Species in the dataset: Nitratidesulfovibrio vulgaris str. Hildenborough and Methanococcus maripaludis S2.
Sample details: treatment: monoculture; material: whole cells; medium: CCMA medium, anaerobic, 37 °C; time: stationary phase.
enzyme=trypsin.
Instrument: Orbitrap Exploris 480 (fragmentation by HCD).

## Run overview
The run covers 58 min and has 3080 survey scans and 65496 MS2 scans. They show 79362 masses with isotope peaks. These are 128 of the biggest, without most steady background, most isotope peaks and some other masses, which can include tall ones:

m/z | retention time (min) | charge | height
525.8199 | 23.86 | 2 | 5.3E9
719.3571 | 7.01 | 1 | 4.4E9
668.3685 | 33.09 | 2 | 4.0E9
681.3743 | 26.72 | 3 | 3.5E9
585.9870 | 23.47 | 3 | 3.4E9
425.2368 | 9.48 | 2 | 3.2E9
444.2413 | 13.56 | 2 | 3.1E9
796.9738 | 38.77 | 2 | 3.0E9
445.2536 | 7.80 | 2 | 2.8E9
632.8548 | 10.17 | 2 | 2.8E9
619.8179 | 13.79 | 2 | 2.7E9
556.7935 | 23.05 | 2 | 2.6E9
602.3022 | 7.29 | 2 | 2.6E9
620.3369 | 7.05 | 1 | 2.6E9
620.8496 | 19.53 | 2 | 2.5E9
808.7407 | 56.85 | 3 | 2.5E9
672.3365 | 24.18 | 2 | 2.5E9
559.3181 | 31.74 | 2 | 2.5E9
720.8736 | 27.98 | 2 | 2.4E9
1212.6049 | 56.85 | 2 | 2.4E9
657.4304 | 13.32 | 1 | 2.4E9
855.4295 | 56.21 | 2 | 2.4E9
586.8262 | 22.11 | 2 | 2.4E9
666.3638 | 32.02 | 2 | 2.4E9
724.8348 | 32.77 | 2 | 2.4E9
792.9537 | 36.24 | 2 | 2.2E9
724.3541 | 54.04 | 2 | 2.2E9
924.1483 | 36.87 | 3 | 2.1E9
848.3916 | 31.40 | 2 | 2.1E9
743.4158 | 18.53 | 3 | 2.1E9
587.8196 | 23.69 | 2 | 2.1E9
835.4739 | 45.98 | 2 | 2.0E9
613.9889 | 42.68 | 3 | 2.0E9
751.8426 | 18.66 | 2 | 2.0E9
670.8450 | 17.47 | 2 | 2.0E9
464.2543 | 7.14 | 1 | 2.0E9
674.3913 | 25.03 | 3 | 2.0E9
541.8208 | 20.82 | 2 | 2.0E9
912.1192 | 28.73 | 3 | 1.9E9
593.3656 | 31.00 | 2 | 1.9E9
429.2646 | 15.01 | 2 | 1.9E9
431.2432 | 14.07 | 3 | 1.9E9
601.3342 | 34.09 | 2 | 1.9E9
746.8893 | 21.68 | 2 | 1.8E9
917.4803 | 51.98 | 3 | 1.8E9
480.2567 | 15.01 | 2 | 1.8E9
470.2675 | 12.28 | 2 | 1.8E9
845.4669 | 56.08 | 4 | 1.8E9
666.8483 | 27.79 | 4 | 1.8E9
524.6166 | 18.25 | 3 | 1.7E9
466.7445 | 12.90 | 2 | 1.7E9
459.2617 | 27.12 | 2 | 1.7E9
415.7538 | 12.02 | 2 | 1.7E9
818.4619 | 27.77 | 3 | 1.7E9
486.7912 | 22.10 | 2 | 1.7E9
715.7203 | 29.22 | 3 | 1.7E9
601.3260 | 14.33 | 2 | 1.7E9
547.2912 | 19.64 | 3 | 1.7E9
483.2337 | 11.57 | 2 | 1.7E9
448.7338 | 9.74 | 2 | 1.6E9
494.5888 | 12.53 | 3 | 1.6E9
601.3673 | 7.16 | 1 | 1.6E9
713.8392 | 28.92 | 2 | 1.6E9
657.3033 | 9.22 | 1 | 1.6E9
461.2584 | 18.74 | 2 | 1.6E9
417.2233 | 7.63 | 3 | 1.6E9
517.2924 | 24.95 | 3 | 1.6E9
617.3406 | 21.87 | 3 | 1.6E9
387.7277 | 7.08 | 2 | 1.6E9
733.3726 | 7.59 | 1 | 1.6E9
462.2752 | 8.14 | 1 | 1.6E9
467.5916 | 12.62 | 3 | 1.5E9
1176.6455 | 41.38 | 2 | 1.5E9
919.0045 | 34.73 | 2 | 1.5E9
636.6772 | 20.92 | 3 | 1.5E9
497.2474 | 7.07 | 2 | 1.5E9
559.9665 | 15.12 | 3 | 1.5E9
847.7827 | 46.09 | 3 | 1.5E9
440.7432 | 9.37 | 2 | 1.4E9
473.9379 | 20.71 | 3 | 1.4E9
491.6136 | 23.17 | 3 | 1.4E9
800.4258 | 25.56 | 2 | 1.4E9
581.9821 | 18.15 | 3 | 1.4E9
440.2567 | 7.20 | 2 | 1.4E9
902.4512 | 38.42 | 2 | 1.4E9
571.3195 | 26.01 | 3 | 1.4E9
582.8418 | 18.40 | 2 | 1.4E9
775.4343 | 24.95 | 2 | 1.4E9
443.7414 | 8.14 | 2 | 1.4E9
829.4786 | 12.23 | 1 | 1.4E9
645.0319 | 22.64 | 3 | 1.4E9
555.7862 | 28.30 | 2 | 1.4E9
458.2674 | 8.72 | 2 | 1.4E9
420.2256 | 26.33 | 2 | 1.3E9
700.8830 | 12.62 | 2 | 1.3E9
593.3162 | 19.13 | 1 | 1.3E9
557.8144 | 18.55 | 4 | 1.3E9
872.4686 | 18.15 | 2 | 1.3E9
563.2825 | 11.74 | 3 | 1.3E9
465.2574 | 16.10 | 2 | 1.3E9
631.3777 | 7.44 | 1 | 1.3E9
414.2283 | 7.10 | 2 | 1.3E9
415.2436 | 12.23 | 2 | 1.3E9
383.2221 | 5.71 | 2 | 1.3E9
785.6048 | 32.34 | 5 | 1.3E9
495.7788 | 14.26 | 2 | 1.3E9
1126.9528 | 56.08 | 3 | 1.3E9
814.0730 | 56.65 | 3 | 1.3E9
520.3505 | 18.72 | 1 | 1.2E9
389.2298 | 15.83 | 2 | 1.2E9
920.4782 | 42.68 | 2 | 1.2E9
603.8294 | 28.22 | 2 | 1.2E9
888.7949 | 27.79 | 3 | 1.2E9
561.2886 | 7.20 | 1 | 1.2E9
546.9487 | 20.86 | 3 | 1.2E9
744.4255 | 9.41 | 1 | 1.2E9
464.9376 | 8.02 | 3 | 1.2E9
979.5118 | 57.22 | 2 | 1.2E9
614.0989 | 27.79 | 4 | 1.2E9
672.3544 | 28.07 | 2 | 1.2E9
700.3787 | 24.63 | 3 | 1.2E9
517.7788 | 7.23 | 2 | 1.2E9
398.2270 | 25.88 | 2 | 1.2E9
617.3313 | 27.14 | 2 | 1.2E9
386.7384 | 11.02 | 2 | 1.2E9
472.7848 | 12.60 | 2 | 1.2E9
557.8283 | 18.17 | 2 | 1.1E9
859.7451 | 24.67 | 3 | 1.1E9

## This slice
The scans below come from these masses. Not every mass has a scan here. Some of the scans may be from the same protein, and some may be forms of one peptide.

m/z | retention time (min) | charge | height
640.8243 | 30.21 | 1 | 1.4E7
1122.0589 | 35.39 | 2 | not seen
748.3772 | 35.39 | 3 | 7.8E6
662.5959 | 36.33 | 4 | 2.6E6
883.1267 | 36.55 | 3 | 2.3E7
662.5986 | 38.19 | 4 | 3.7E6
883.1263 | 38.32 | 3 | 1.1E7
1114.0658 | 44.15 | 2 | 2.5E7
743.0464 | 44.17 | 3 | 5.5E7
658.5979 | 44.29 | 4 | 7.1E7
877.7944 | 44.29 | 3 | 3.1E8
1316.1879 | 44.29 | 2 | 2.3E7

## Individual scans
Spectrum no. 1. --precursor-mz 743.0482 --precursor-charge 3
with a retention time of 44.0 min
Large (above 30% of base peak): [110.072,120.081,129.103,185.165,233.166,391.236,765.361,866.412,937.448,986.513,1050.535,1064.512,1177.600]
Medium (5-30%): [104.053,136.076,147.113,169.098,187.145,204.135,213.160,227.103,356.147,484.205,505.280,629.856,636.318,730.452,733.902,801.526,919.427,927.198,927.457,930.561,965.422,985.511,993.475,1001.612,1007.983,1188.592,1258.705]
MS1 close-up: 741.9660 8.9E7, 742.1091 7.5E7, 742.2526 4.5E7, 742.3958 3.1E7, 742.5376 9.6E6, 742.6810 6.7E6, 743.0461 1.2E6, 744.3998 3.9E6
Call: LVDYMDKGAAIIATEMNPFK [0.99]
Matched peaks: 937.448 [y8]; 120.081 [imm F]; 1064.512 [b10]; 866.412 [y7]; 185.165 [a2]; 129.103 [y1-H2O]; 1177.600 [b11]; 391.236 [y3]; 1050.535 [y9]; 765.361 [y6]; 636.318 [y5]; 104.053 [imm M]; 1007.983 [y18(2+)]; 213.160 [b2]; 505.280 [y4]; 147.113 [y1]; 993.475 [b9]; 136.076 [imm Y]; 919.427 [y8-H2O]

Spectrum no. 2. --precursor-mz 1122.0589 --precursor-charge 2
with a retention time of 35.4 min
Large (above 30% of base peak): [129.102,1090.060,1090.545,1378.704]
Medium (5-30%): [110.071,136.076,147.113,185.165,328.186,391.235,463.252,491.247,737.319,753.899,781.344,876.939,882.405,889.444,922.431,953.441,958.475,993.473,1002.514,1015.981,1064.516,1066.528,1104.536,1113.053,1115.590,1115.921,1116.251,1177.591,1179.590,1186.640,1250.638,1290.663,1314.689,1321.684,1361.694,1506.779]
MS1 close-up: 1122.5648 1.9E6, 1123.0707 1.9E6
Against scan 1, the neutral mass is about 15.98 Da heavier. Recurring here: that scan's b9, b10, b11, y1 and y3. Shifted by that mass, divided by the ion's charge: that scan's y6 to 781.344, y7 to 882.405, y8 to 953.441, y9 to 1066.528, y18(2+) to 1015.981.
Call: LVDYMDKGAAIIATEM(ox)NPFK [0.99]
Matched peaks: 1090.060 [parent-CH4SO(2+)]; 1378.704 [y13]; 129.102 [y1-H2O]; 328.186 [b3]; 1066.528 [y9]; 391.235 [y3]; 953.441 [y8]; 1177.591 [b11]; 958.475 [y17(2+)]; 1250.638 [y11]; 1113.053 [parent-H2O(2+)]; 993.473 [b9]; 1064.516 [b10]; 1015.981 [y18(2+)]; 882.405 [y7]; 1179.590 [y10]; 753.899 [y14(2+)]; 737.319 [b6]; 463.252 [a4]; 136.076 [imm Y]; 1506.779 [y14]; 889.444 [y8-CH4SO]; 491.247 [b4]; 1186.640 [y11-CH4SO]; 1290.663 [b12]; 185.165 [a2]; 922.431 [b8]; 781.344 [y6]; 1361.694 [b13]; 147.113 [y1]; 1321.684 [y12]; 876.939 [y16(2+)]

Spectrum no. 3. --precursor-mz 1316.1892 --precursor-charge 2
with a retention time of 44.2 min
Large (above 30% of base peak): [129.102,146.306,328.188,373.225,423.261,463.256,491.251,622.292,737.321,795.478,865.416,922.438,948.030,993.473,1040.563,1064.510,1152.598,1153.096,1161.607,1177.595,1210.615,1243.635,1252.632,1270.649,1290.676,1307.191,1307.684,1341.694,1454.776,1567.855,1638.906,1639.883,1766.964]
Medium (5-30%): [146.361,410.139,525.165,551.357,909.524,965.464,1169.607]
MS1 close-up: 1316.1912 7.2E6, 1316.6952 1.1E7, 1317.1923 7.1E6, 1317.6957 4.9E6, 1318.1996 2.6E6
Against scan 1, this peptide measures about 404.24 Da heavier. Recurring here: that scan's b9, b10 and b11. Moved by the same mass: scan 1's y1 to 551.357 (y4 here), y3 to 795.478 (y6 here), y4 to 909.524 (y7 here), y5 to 1040.563 (y8 here), y6 to 1169.607 (y9 here).
Call: LVDYMDKGAAIIATEMNPFKLYK [0.99]
Matched peaks: 1307.684 [parent-NH3(2+)]; 795.478 [y6]; 1153.096 [b21-NH3(2+)]; 1341.694 [y11]; 1454.776 [y12]; 1177.595 [b11]; 993.473 [b9]; 328.188 [b3]; 1064.510 [b10]; 1766.964 [y16]; 737.321 [b6]; 373.225 [internal PFK]; 1290.676 [b12]; 948.030 [y17(2+)]; 1161.607 [b21(2+)]; 1152.598 [y20(2+)]; 129.102 [y1-H2O]; 491.251 [b4]; 922.438 [b8]; 1270.649 [y10]; 463.256 [a4]; 1567.855 [y13]; 423.261 [y3]; 1638.906 [y14]; 1307.191 [parent-H2O(2+)]; 1252.632 [y10-H2O]; 1040.563 [y8]; 865.416 [b7]; 622.292 [b5]; 551.357 [y4]; 909.524 [y7]; 525.165 [internal DYMD]; 1169.607 [y9]; 410.139 [internal DYM]

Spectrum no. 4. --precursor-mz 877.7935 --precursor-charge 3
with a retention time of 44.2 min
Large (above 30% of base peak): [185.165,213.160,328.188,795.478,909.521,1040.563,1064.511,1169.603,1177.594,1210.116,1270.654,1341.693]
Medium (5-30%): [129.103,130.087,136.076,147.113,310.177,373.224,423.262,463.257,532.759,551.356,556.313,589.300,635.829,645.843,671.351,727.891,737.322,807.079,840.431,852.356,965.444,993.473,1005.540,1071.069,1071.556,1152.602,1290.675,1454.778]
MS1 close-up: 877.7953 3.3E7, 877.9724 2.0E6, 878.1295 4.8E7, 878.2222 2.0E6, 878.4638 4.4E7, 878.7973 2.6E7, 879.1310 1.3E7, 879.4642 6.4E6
Same neutral mass as scan 3, at another charge and at about the same time. Recurring here: that scan's y6, y7, y8, y9, y10, y11, y12 and y20(2+).
Call: LVDYMDKGAAIIATEMNPFKLYK [0.99]
Matched peaks: 1177.594 [b11]; 1064.511 [b10]; 185.165 [a2]; 795.478 [y6]; 1341.693 [y11]; 1270.654 [y10]; 1040.563 [y8]; 328.188 [b3]; 909.521 [y7]; 213.160 [b2]; 1169.603 [y9]; 1210.116 [y21(2+)]; 129.103 [y1-H2O]; 147.113 [y1]; 310.177 [y2]; 373.224 [internal PFK]; 1454.778 [y12]; 136.076 [imm Y]; 423.262 [y3]; 589.300 [b11(2+)]; 671.351 [y11(2+)]; 635.829 [y10(2+)]; 532.759 [b10(2+)]; 1005.540 [y18(2+)]; 807.079 [y21(3+)]; 993.473 [b9]; 737.322 [b6]; 1290.675 [b12]; 551.356 [y4]; 1152.602 [y20(2+)]; 645.843 [b12(2+)]; 1071.069 [y19(2+)]; 130.087 [y1-NH3]; 727.891 [y12(2+)]

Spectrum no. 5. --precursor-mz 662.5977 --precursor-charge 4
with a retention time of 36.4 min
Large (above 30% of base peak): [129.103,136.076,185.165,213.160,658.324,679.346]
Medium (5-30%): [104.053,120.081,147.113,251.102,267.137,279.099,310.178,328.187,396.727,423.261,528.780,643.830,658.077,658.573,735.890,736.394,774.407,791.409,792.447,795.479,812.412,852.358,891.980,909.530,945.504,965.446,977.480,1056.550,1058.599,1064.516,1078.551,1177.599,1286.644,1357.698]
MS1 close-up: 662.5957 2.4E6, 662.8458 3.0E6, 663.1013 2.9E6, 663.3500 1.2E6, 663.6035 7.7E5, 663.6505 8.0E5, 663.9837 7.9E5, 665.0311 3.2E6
Relative to scan 3, this peptide measures about 16.00 Da heavier. Shared peaks include that scan's b3, b10, b11, y3, y6 and y7. Shifted by that mass: that scan's y8 to 1056.550, y10 to 1286.644, y11 to 1357.698.
Call: LVDYMDKGAAIIATEM(ox)NPFKLYK [0.99]
Matched peaks: 185.165 [a2]; 129.103 [y1-H2O]; 213.160 [b2]; 679.346 [y11(2+)]; 136.076 [imm Y]; 120.081 [imm F]; 1064.516 [b10]; 812.412 [y21(3+)]; 147.113 [y1]; 795.479 [y6]; 310.178 [y2]; 736.394 [y12(2+)+i]; 643.830 [y10(2+)]; 735.890 [y12(2+)]; 909.530 [y7]; 104.053 [imm M]; 251.102 [internal DY-CO]; 423.261 [y3]; 328.187 [b3]; 279.099 [internal DY]; 528.780 [y8(2+)]; 1056.550 [y8]; 1357.698 [y11]; 891.980 [y16(2+)]; 1177.599 [b11]; 1286.644 [y10]

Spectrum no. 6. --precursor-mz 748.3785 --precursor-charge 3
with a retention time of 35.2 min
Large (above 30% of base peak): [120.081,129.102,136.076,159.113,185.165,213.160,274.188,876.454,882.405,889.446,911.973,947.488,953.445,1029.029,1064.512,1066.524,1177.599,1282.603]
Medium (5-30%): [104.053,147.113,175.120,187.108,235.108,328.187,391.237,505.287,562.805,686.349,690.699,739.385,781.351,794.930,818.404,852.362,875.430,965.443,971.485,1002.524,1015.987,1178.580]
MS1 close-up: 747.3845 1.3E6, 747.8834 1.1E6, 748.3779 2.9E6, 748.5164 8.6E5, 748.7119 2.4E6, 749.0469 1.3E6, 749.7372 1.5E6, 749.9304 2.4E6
The same neutral mass as scan 2, at another charge and at about the same time. Recurring here: that scan's b11, y1, y3, y6, y7, y8, y9 and y18(2+).
Call: LVDYMDKGAAIIATEM(ox)NPFK [0.90]
Matched peaks: 129.102 [y1-H2O]; 185.165 [a2]; 1064.512 [b10]; 953.445 [y8]; 120.081 [imm F]; 136.076 [imm Y]; 882.405 [y7]; 1177.599 [b11]; 213.160 [b2]; 1066.524 [y9]; 889.446 [y8-CH4SO]; 147.113 [y1]; 781.351 [y6]; 391.237 [y3]; 818.404 [y7-CH4SO]; 328.187 [b3]; 1015.987 [y18(2+)]; 104.053 [imm M]; 1002.524 [y9-CH4SO]

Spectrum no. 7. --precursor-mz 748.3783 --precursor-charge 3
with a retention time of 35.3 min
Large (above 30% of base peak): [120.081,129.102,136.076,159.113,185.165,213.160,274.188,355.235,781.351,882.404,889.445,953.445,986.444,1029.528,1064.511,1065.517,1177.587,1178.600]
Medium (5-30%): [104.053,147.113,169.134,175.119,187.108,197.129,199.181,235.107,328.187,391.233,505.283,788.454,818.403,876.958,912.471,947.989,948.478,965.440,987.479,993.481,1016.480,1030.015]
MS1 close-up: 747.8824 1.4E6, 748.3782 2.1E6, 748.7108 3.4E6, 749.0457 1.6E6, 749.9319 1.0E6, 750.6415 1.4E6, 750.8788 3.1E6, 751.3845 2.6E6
The same precursor as scan 6 and at about the same time. Recurring here: that scan's b3, b10, b11, y1, y3, y6, y7 and y8.
Call: LVDYMDKGAAIIATEM(ox)NPFK [0.99]
Matched peaks: 129.102 [y1-H2O]; 185.165 [a2]; 120.081 [imm F]; 1065.517 [y19(2+)]; 953.445 [y8]; 1064.511 [b10]; 136.076 [imm Y]; 882.404 [y7]; 213.160 [b2]; 1178.600 [b11+i]; 1177.587 [b11]; 889.445 [y8-CH4SO]; 781.351 [y6]; 391.233 [y3]; 818.403 [y7-CH4SO]; 505.283 [y4]; 147.113 [y1]; 104.053 [imm M]; 328.187 [b3]; 993.481 [b9]

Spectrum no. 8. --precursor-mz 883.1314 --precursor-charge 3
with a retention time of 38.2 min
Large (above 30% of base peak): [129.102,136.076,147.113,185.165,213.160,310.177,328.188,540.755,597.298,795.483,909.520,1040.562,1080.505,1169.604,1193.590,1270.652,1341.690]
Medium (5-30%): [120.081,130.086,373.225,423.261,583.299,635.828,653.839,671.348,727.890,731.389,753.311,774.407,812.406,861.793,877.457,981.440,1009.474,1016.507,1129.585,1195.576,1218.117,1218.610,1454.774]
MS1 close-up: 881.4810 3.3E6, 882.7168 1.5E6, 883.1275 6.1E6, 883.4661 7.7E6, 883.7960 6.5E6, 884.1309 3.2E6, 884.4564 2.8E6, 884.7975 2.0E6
Same neutral mass as scan 5, at another charge, but 2 min later. A modification may sit on another residue here, which would move the fragments between the two sites. The peaks in common include that scan's b2, b3, y1, y2, y3, y6, y7 and y21(3+).
Call: LVDYM(ox)DKGAAIIATEMNPFKLYK [0.90]
Matched peaks: 1080.505 [b10]; 1193.590 [b11]; 795.483 [y6]; 1341.690 [y11]; 185.165 [a2]; 1270.652 [y10]; 1040.562 [y8]; 129.102 [y1-H2O]; 1169.604 [y9]; 909.520 [y7]; 213.160 [b2]; 147.113 [y1]; 597.298 [b11(2+)]; 136.076 [imm Y]; 540.755 [b10(2+)]; 310.177 [y2]; 328.188 [b3]; 373.225 [internal PFK]; 423.261 [y3]; 861.793 [parent-CH4SO(3+)]; 1129.585 [b11-CH4SO]; 671.348 [y11(2+)]; 1454.774 [y12]; 130.086 [y1-NH3]; 635.828 [y10(2+)]; 727.890 [y12(2+)]; 120.081 [imm F]; 812.406 [y21(3+)]; 1009.474 [b9]; 753.311 [b6]; 653.839 [b12(2+)]; 1016.507 [b10-CH4SO]

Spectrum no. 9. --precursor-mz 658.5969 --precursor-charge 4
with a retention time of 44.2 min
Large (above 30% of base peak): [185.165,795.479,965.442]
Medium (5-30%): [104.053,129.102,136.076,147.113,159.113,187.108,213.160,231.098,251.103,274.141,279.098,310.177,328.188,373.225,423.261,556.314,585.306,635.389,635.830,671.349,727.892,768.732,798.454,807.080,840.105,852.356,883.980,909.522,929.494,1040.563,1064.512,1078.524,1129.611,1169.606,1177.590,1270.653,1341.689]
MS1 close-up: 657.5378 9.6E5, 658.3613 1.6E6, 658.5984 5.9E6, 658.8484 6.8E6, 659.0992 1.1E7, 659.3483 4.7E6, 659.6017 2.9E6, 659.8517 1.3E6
Same neutral mass as scan 4, in a different charge state and at about the same time. Recurring here: that scan's y8, y9, y10, y10(2+), y11, y11(2+), y12(2+) and y21(3+).
Call: LVDYMDKGAAIIATEMNPFKLYK [0.99]
Matched peaks: 185.165 [a2]; 795.479 [y6]; 213.160 [b2]; 1064.512 [b10]; 671.349 [y11(2+)]; 1040.563 [y8]; 807.080 [y21(3+)]; 909.522 [y7]; 635.830 [y10(2+)]; 129.102 [y1-H2O]; 1270.653 [y10]; 136.076 [imm Y]; 727.892 [y12(2+)]; 1341.689 [y11]; 147.113 [y1]; 251.103 [internal DY-CO]; 1169.606 [y9]; 310.177 [y2]; 328.188 [b3]; 104.053 [imm M]; 373.225 [internal PFK]; 1177.590 [b11]; 423.261 [y3]; 768.732 [y20(3+)]; 840.105 [y22(3+)]; 279.098 [internal DY]; 883.980 [y16(2+)]; 585.306 [y9(2+)]; 231.098 [internal TE]
Probably mixed in: SVSLMYYLIAR (2+), giving 187.108 [b2]; 274.141 [b3]; 635.389 [y5]; 798.454 [y6]; 929.494 [y7]; 1129.611 [y9]

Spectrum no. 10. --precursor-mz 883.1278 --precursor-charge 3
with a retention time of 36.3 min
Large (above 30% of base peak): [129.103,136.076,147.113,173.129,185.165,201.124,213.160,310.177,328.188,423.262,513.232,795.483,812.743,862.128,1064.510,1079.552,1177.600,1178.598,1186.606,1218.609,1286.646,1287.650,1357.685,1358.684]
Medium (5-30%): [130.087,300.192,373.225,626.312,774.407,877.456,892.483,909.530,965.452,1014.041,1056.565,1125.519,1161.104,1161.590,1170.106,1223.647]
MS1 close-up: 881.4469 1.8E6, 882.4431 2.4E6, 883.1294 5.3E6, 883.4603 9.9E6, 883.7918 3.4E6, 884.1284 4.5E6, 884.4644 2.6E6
Same neutral mass as scan 5, in a different charge state and at about the same time. Recurring here: scan 5's y1, y2, y3, y6, y7, y8, y10 and y11.
Call: LVDYMDKGAAIIATEM(ox)NPFKLYK [0.99]
Matched peaks: 185.165 [a2]; 129.103 [y1-H2O]; 1178.598 [b11+i]; 1177.600 [b11]; 1064.510 [b10]; 328.188 [b3]; 147.113 [y1]; 795.483 [y6]; 310.177 [y2]; 213.160 [b2]; 136.076 [imm Y]; 1287.650 [y10+i]; 1358.684 [y11+i]; 1357.685 [y11]; 423.262 [y3]; 1286.646 [y10]; 130.087 [y1-NH3]; 300.192 [a3]; 909.530 [y7]; 1056.565 [y8]; 373.225 [internal PFK]; 877.456 [parent-NH3(3+)]

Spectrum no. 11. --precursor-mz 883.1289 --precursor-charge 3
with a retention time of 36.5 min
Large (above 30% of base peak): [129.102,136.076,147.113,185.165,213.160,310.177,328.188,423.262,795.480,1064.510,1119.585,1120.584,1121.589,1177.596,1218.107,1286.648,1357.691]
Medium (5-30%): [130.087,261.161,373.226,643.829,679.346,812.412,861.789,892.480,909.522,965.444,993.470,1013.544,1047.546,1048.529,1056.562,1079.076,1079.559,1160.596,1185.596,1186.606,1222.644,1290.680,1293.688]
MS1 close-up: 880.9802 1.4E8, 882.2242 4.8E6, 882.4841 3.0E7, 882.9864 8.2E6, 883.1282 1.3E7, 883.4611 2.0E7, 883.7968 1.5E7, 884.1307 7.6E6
The same neutral mass as scan 5, in a different charge state and at about the same time. Shared peaks include scan 5's y6, y7, y8, y10, y10(2+), y11, y11(2+) and y21(3+).
Call: LVDYMDKGAAIIATEM(ox)NPFKLYK [0.99]
Matched peaks: 185.165 [a2]; 1064.510 [b10]; 1177.596 [b11]; 129.102 [y1-H2O]; 328.188 [b3]; 795.480 [y6]; 310.177 [y2]; 147.113 [y1]; 213.160 [b2]; 1357.691 [y11]; 1286.648 [y10]; 1218.107 [y21(2+)]; 136.076 [imm Y]; 423.262 [y3]; 1186.606 [y9+i]; 909.522 [y7]; 1056.562 [y8]; 861.789 [parent-CH4SO(3+)]; 812.412 [y21(3+)]; 643.829 [y10(2+)]; 993.470 [b9]; 1293.688 [y11-CH4SO]; 130.087 [y1-NH3]; 1185.596 [y9]; 1290.680 [b12]; 373.226 [internal PFK]; 1160.596 [y20(2+)]; 679.346 [y11(2+)]; 1013.544 [y18(2+)]; 1222.644 [y10-CH4SO]

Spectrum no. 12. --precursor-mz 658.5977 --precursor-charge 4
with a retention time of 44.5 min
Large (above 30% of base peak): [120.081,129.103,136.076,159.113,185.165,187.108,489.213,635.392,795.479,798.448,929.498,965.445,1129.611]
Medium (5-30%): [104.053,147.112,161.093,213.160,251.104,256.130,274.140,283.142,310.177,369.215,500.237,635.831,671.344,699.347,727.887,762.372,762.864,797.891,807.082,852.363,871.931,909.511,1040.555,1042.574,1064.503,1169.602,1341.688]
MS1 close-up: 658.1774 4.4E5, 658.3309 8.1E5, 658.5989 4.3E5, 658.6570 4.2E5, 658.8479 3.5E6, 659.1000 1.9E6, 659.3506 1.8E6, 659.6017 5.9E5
The same neutral mass as scan 3, at another charge and at about the same time. Recurring here: that scan's b10, y6, y7, y8, y9 and y11.
Call: LVDYMDKGAAIIATEMNPFKLYK [0.99]
Matched peaks: 185.165 [a2]; 120.081 [imm F]; 795.479 [y6]; 136.076 [imm Y]; 129.103 [y1-H2O]; 213.160 [b2]; 807.082 [y21(3+)]; 104.053 [imm M]; 671.344 [y11(2+)]; 1064.503 [b10]; 909.511 [y7]; 1040.555 [y8]; 727.887 [y12(2+)]; 147.112 [y1]; 635.831 [y10(2+)]; 310.177 [y2]; 1169.602 [y9]; 1341.688 [y11]
Probably mixed in: SVSLMYYLIAR (2+), giving 187.108 [b2]; 274.140 [b3]; 798.448 [y6]; 1042.574 [y8]; 1129.611 [y9]

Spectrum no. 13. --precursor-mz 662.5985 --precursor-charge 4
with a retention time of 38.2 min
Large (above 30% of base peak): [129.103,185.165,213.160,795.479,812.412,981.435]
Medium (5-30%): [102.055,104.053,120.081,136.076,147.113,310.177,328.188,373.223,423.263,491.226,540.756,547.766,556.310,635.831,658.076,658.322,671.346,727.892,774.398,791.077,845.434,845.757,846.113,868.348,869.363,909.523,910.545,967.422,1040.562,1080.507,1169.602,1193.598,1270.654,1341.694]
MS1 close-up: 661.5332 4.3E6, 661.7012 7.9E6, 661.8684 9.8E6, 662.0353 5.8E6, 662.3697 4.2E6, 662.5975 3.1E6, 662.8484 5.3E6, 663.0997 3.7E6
The same neutral mass as scan 11, in a different charge state, but 2 min later. A modification may sit on another residue here, which would move the fragments between the two sites. Recurring here: that scan's b2, b3, y1, y2, y3, y6, y7 and y21(3+).
Call: LVDYM(ox)DKGAAIIATEMNPFKLYK [0.99]
Matched peaks: 185.165 [a2]; 795.479 [y6]; 812.412 [y21(3+)]; 129.103 [y1-H2O]; 213.160 [b2]; 671.346 [y11(2+)]; 909.523 [y7]; 1080.507 [b10]; 1040.562 [y8]; 1270.654 [y10]; 635.831 [y10(2+)]; 1341.694 [y11]; 136.076 [imm Y]; 147.113 [y1]; 727.892 [y12(2+)]; 373.223 [internal PFK]; 1169.602 [y9]; 1193.598 [b11]; 310.177 [y2]; 102.055 [imm E]; 104.053 [imm M]; 423.263 [y3]; 845.434 [y22(3+)]; 120.081 [imm F]; 540.756 [b10(2+)]; 328.188 [b3]

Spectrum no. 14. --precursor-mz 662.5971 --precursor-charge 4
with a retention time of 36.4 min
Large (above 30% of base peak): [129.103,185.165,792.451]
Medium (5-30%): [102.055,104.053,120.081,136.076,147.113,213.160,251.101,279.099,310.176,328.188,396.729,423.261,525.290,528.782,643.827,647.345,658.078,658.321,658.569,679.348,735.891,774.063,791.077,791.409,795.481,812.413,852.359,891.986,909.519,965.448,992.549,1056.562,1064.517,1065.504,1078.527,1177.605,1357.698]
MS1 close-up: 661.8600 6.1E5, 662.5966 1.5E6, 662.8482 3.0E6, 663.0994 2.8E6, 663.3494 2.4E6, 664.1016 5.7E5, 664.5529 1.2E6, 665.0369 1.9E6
The same neutral mass as scan 10, in a different charge state and at about the same time. Shared peaks include scan 10's b11, y1, y2, y3, y6, y7, y8 and y11.
Call: LVDYMDKGAAIIATEM(ox)NPFKLYK [0.99]
Matched peaks: 185.165 [a2]; 129.103 [y1-H2O]; 213.160 [b2]; 679.348 [y11(2+)]; 812.413 [y21(3+)]; 136.076 [imm Y]; 1064.517 [b10]; 147.113 [y1]; 795.481 [y6]; 120.081 [imm F]; 310.176 [y2]; 643.827 [y10(2+)]; 735.891 [y12(2+)]; 251.101 [internal DY-CO]; 909.519 [y7]; 423.261 [y3]; 279.099 [internal DY]; 328.188 [b3]; 891.986 [y16(2+)]; 774.063 [y20(3+)]; 1177.605 [b11]; 1357.698 [y11]; 102.055 [imm E]; 1056.562 [y8]; 647.345 [y11-CH4SO(2+)]; 104.053 [imm M]; 528.782 [y8(2+)]

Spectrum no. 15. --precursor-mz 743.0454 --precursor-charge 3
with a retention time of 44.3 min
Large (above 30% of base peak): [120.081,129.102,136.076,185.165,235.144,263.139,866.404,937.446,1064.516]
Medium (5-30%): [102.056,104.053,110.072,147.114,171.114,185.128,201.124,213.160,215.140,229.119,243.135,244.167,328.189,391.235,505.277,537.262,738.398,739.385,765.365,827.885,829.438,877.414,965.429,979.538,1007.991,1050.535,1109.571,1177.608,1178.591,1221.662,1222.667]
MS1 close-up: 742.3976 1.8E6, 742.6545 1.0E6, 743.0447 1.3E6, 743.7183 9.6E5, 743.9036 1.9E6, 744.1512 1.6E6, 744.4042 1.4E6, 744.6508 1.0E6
The same precursor as scan 1 and at about the same time. The peaks in common include scan 1's y1, y3, y4, y6, y7, y8, y9 and y18(2+).
Call: LVDYMDKGAAIIATEMNPFK [0.99]
Matched peaks: 129.102 [y1-H2O]; 937.446 [y8]; 1064.516 [b10]; 185.165 [a2]; 136.076 [imm Y]; 120.081 [imm F]; 866.404 [y7]; 1177.608 [b11]; 391.235 [y3]; 1050.535 [y9]; 147.114 [y1]; 213.160 [b2]; 505.277 [y4]; 102.056 [imm E]; 765.365 [y6]; 104.053 [imm M]; 185.128 [internal AI]; 328.189 [b3]; 1007.991 [y18(2+)]

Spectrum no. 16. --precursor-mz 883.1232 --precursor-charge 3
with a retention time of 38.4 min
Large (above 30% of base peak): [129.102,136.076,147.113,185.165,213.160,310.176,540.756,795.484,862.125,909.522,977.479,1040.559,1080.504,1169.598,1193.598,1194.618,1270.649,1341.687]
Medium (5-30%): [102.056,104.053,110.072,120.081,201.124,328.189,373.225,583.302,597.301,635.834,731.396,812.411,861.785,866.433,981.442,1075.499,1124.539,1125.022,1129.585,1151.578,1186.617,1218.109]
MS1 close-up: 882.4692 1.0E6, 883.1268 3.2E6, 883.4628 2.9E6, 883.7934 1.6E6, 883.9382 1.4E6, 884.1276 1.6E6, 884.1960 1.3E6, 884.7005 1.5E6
Same neutral mass as scan 14, at another charge, but 2 min later. A modification may sit on another residue here, which would move the fragments between the two sites. Shared peaks include scan 14's b2, b3, y1, y2, y6, y7 and y21(3+).
Call: LVDYM(ox)DKGAAIIATEMNPFKLYK [0.99]
Matched peaks: 129.102 [y1-H2O]; 1080.504 [b10]; 1193.598 [b11]; 185.165 [a2]; 795.484 [y6]; 1341.687 [y11]; 136.076 [imm Y]; 1270.649 [y10]; 1169.598 [y9]; 1040.559 [y8]; 147.113 [y1]; 909.522 [y7]; 213.160 [b2]; 862.125 [parent-CH4SO(3+)+i]; 310.176 [y2]; 540.756 [b10(2+)]; 597.301 [b11(2+)]; 1129.585 [b11-CH4SO]; 328.189 [b3]; 1218.109 [y21(2+)]; 120.081 [imm F]; 373.225 [internal PFK]; 102.056 [imm E]; 1151.578 [y9-H2O]; 812.411 [y21(3+)]; 635.834 [y10(2+)]; 104.053 [imm M]; 861.785 [parent-CH4SO(3+)]

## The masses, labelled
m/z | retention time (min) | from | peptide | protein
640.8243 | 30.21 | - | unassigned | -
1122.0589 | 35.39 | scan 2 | LVDYMDKGAAIIATEM(ox)NPFK | rpl10
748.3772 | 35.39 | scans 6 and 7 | LVDYMDKGAAIIATEM(ox)NPFK | rpl10
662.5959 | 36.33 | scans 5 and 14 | LVDYMDKGAAIIATEM(ox)NPFKLYK | rpl10
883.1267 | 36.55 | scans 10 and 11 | LVDYMDKGAAIIATEM(ox)NPFKLYK | rpl10
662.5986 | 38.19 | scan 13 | LVDYM(ox)DKGAAIIATEMNPFKLYK | rpl10
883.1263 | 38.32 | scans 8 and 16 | LVDYM(ox)DKGAAIIATEMNPFKLYK | rpl10
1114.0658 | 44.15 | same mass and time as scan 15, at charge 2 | LVDYMDKGAAIIATEMNPFK | rpl10
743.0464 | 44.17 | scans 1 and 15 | LVDYMDKGAAIIATEMNPFK | rpl10
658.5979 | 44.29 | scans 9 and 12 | LVDYMDKGAAIIATEMNPFKLYK | rpl10
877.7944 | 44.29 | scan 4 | LVDYMDKGAAIIATEMNPFKLYK | rpl10
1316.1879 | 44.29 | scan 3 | LVDYMDKGAAIIATEMNPFKLYK | rpl10

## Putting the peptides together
- Scans 1, 2, 3, 4, 5, 6, 7, 8, 9, 10, 11, 12, 13, 14, 15 and 16: 2 peptides of Large ribosomal subunit protein uL10 (rpl10, Q6M0L1). These scans cover residues 84-106 of its 335 residues.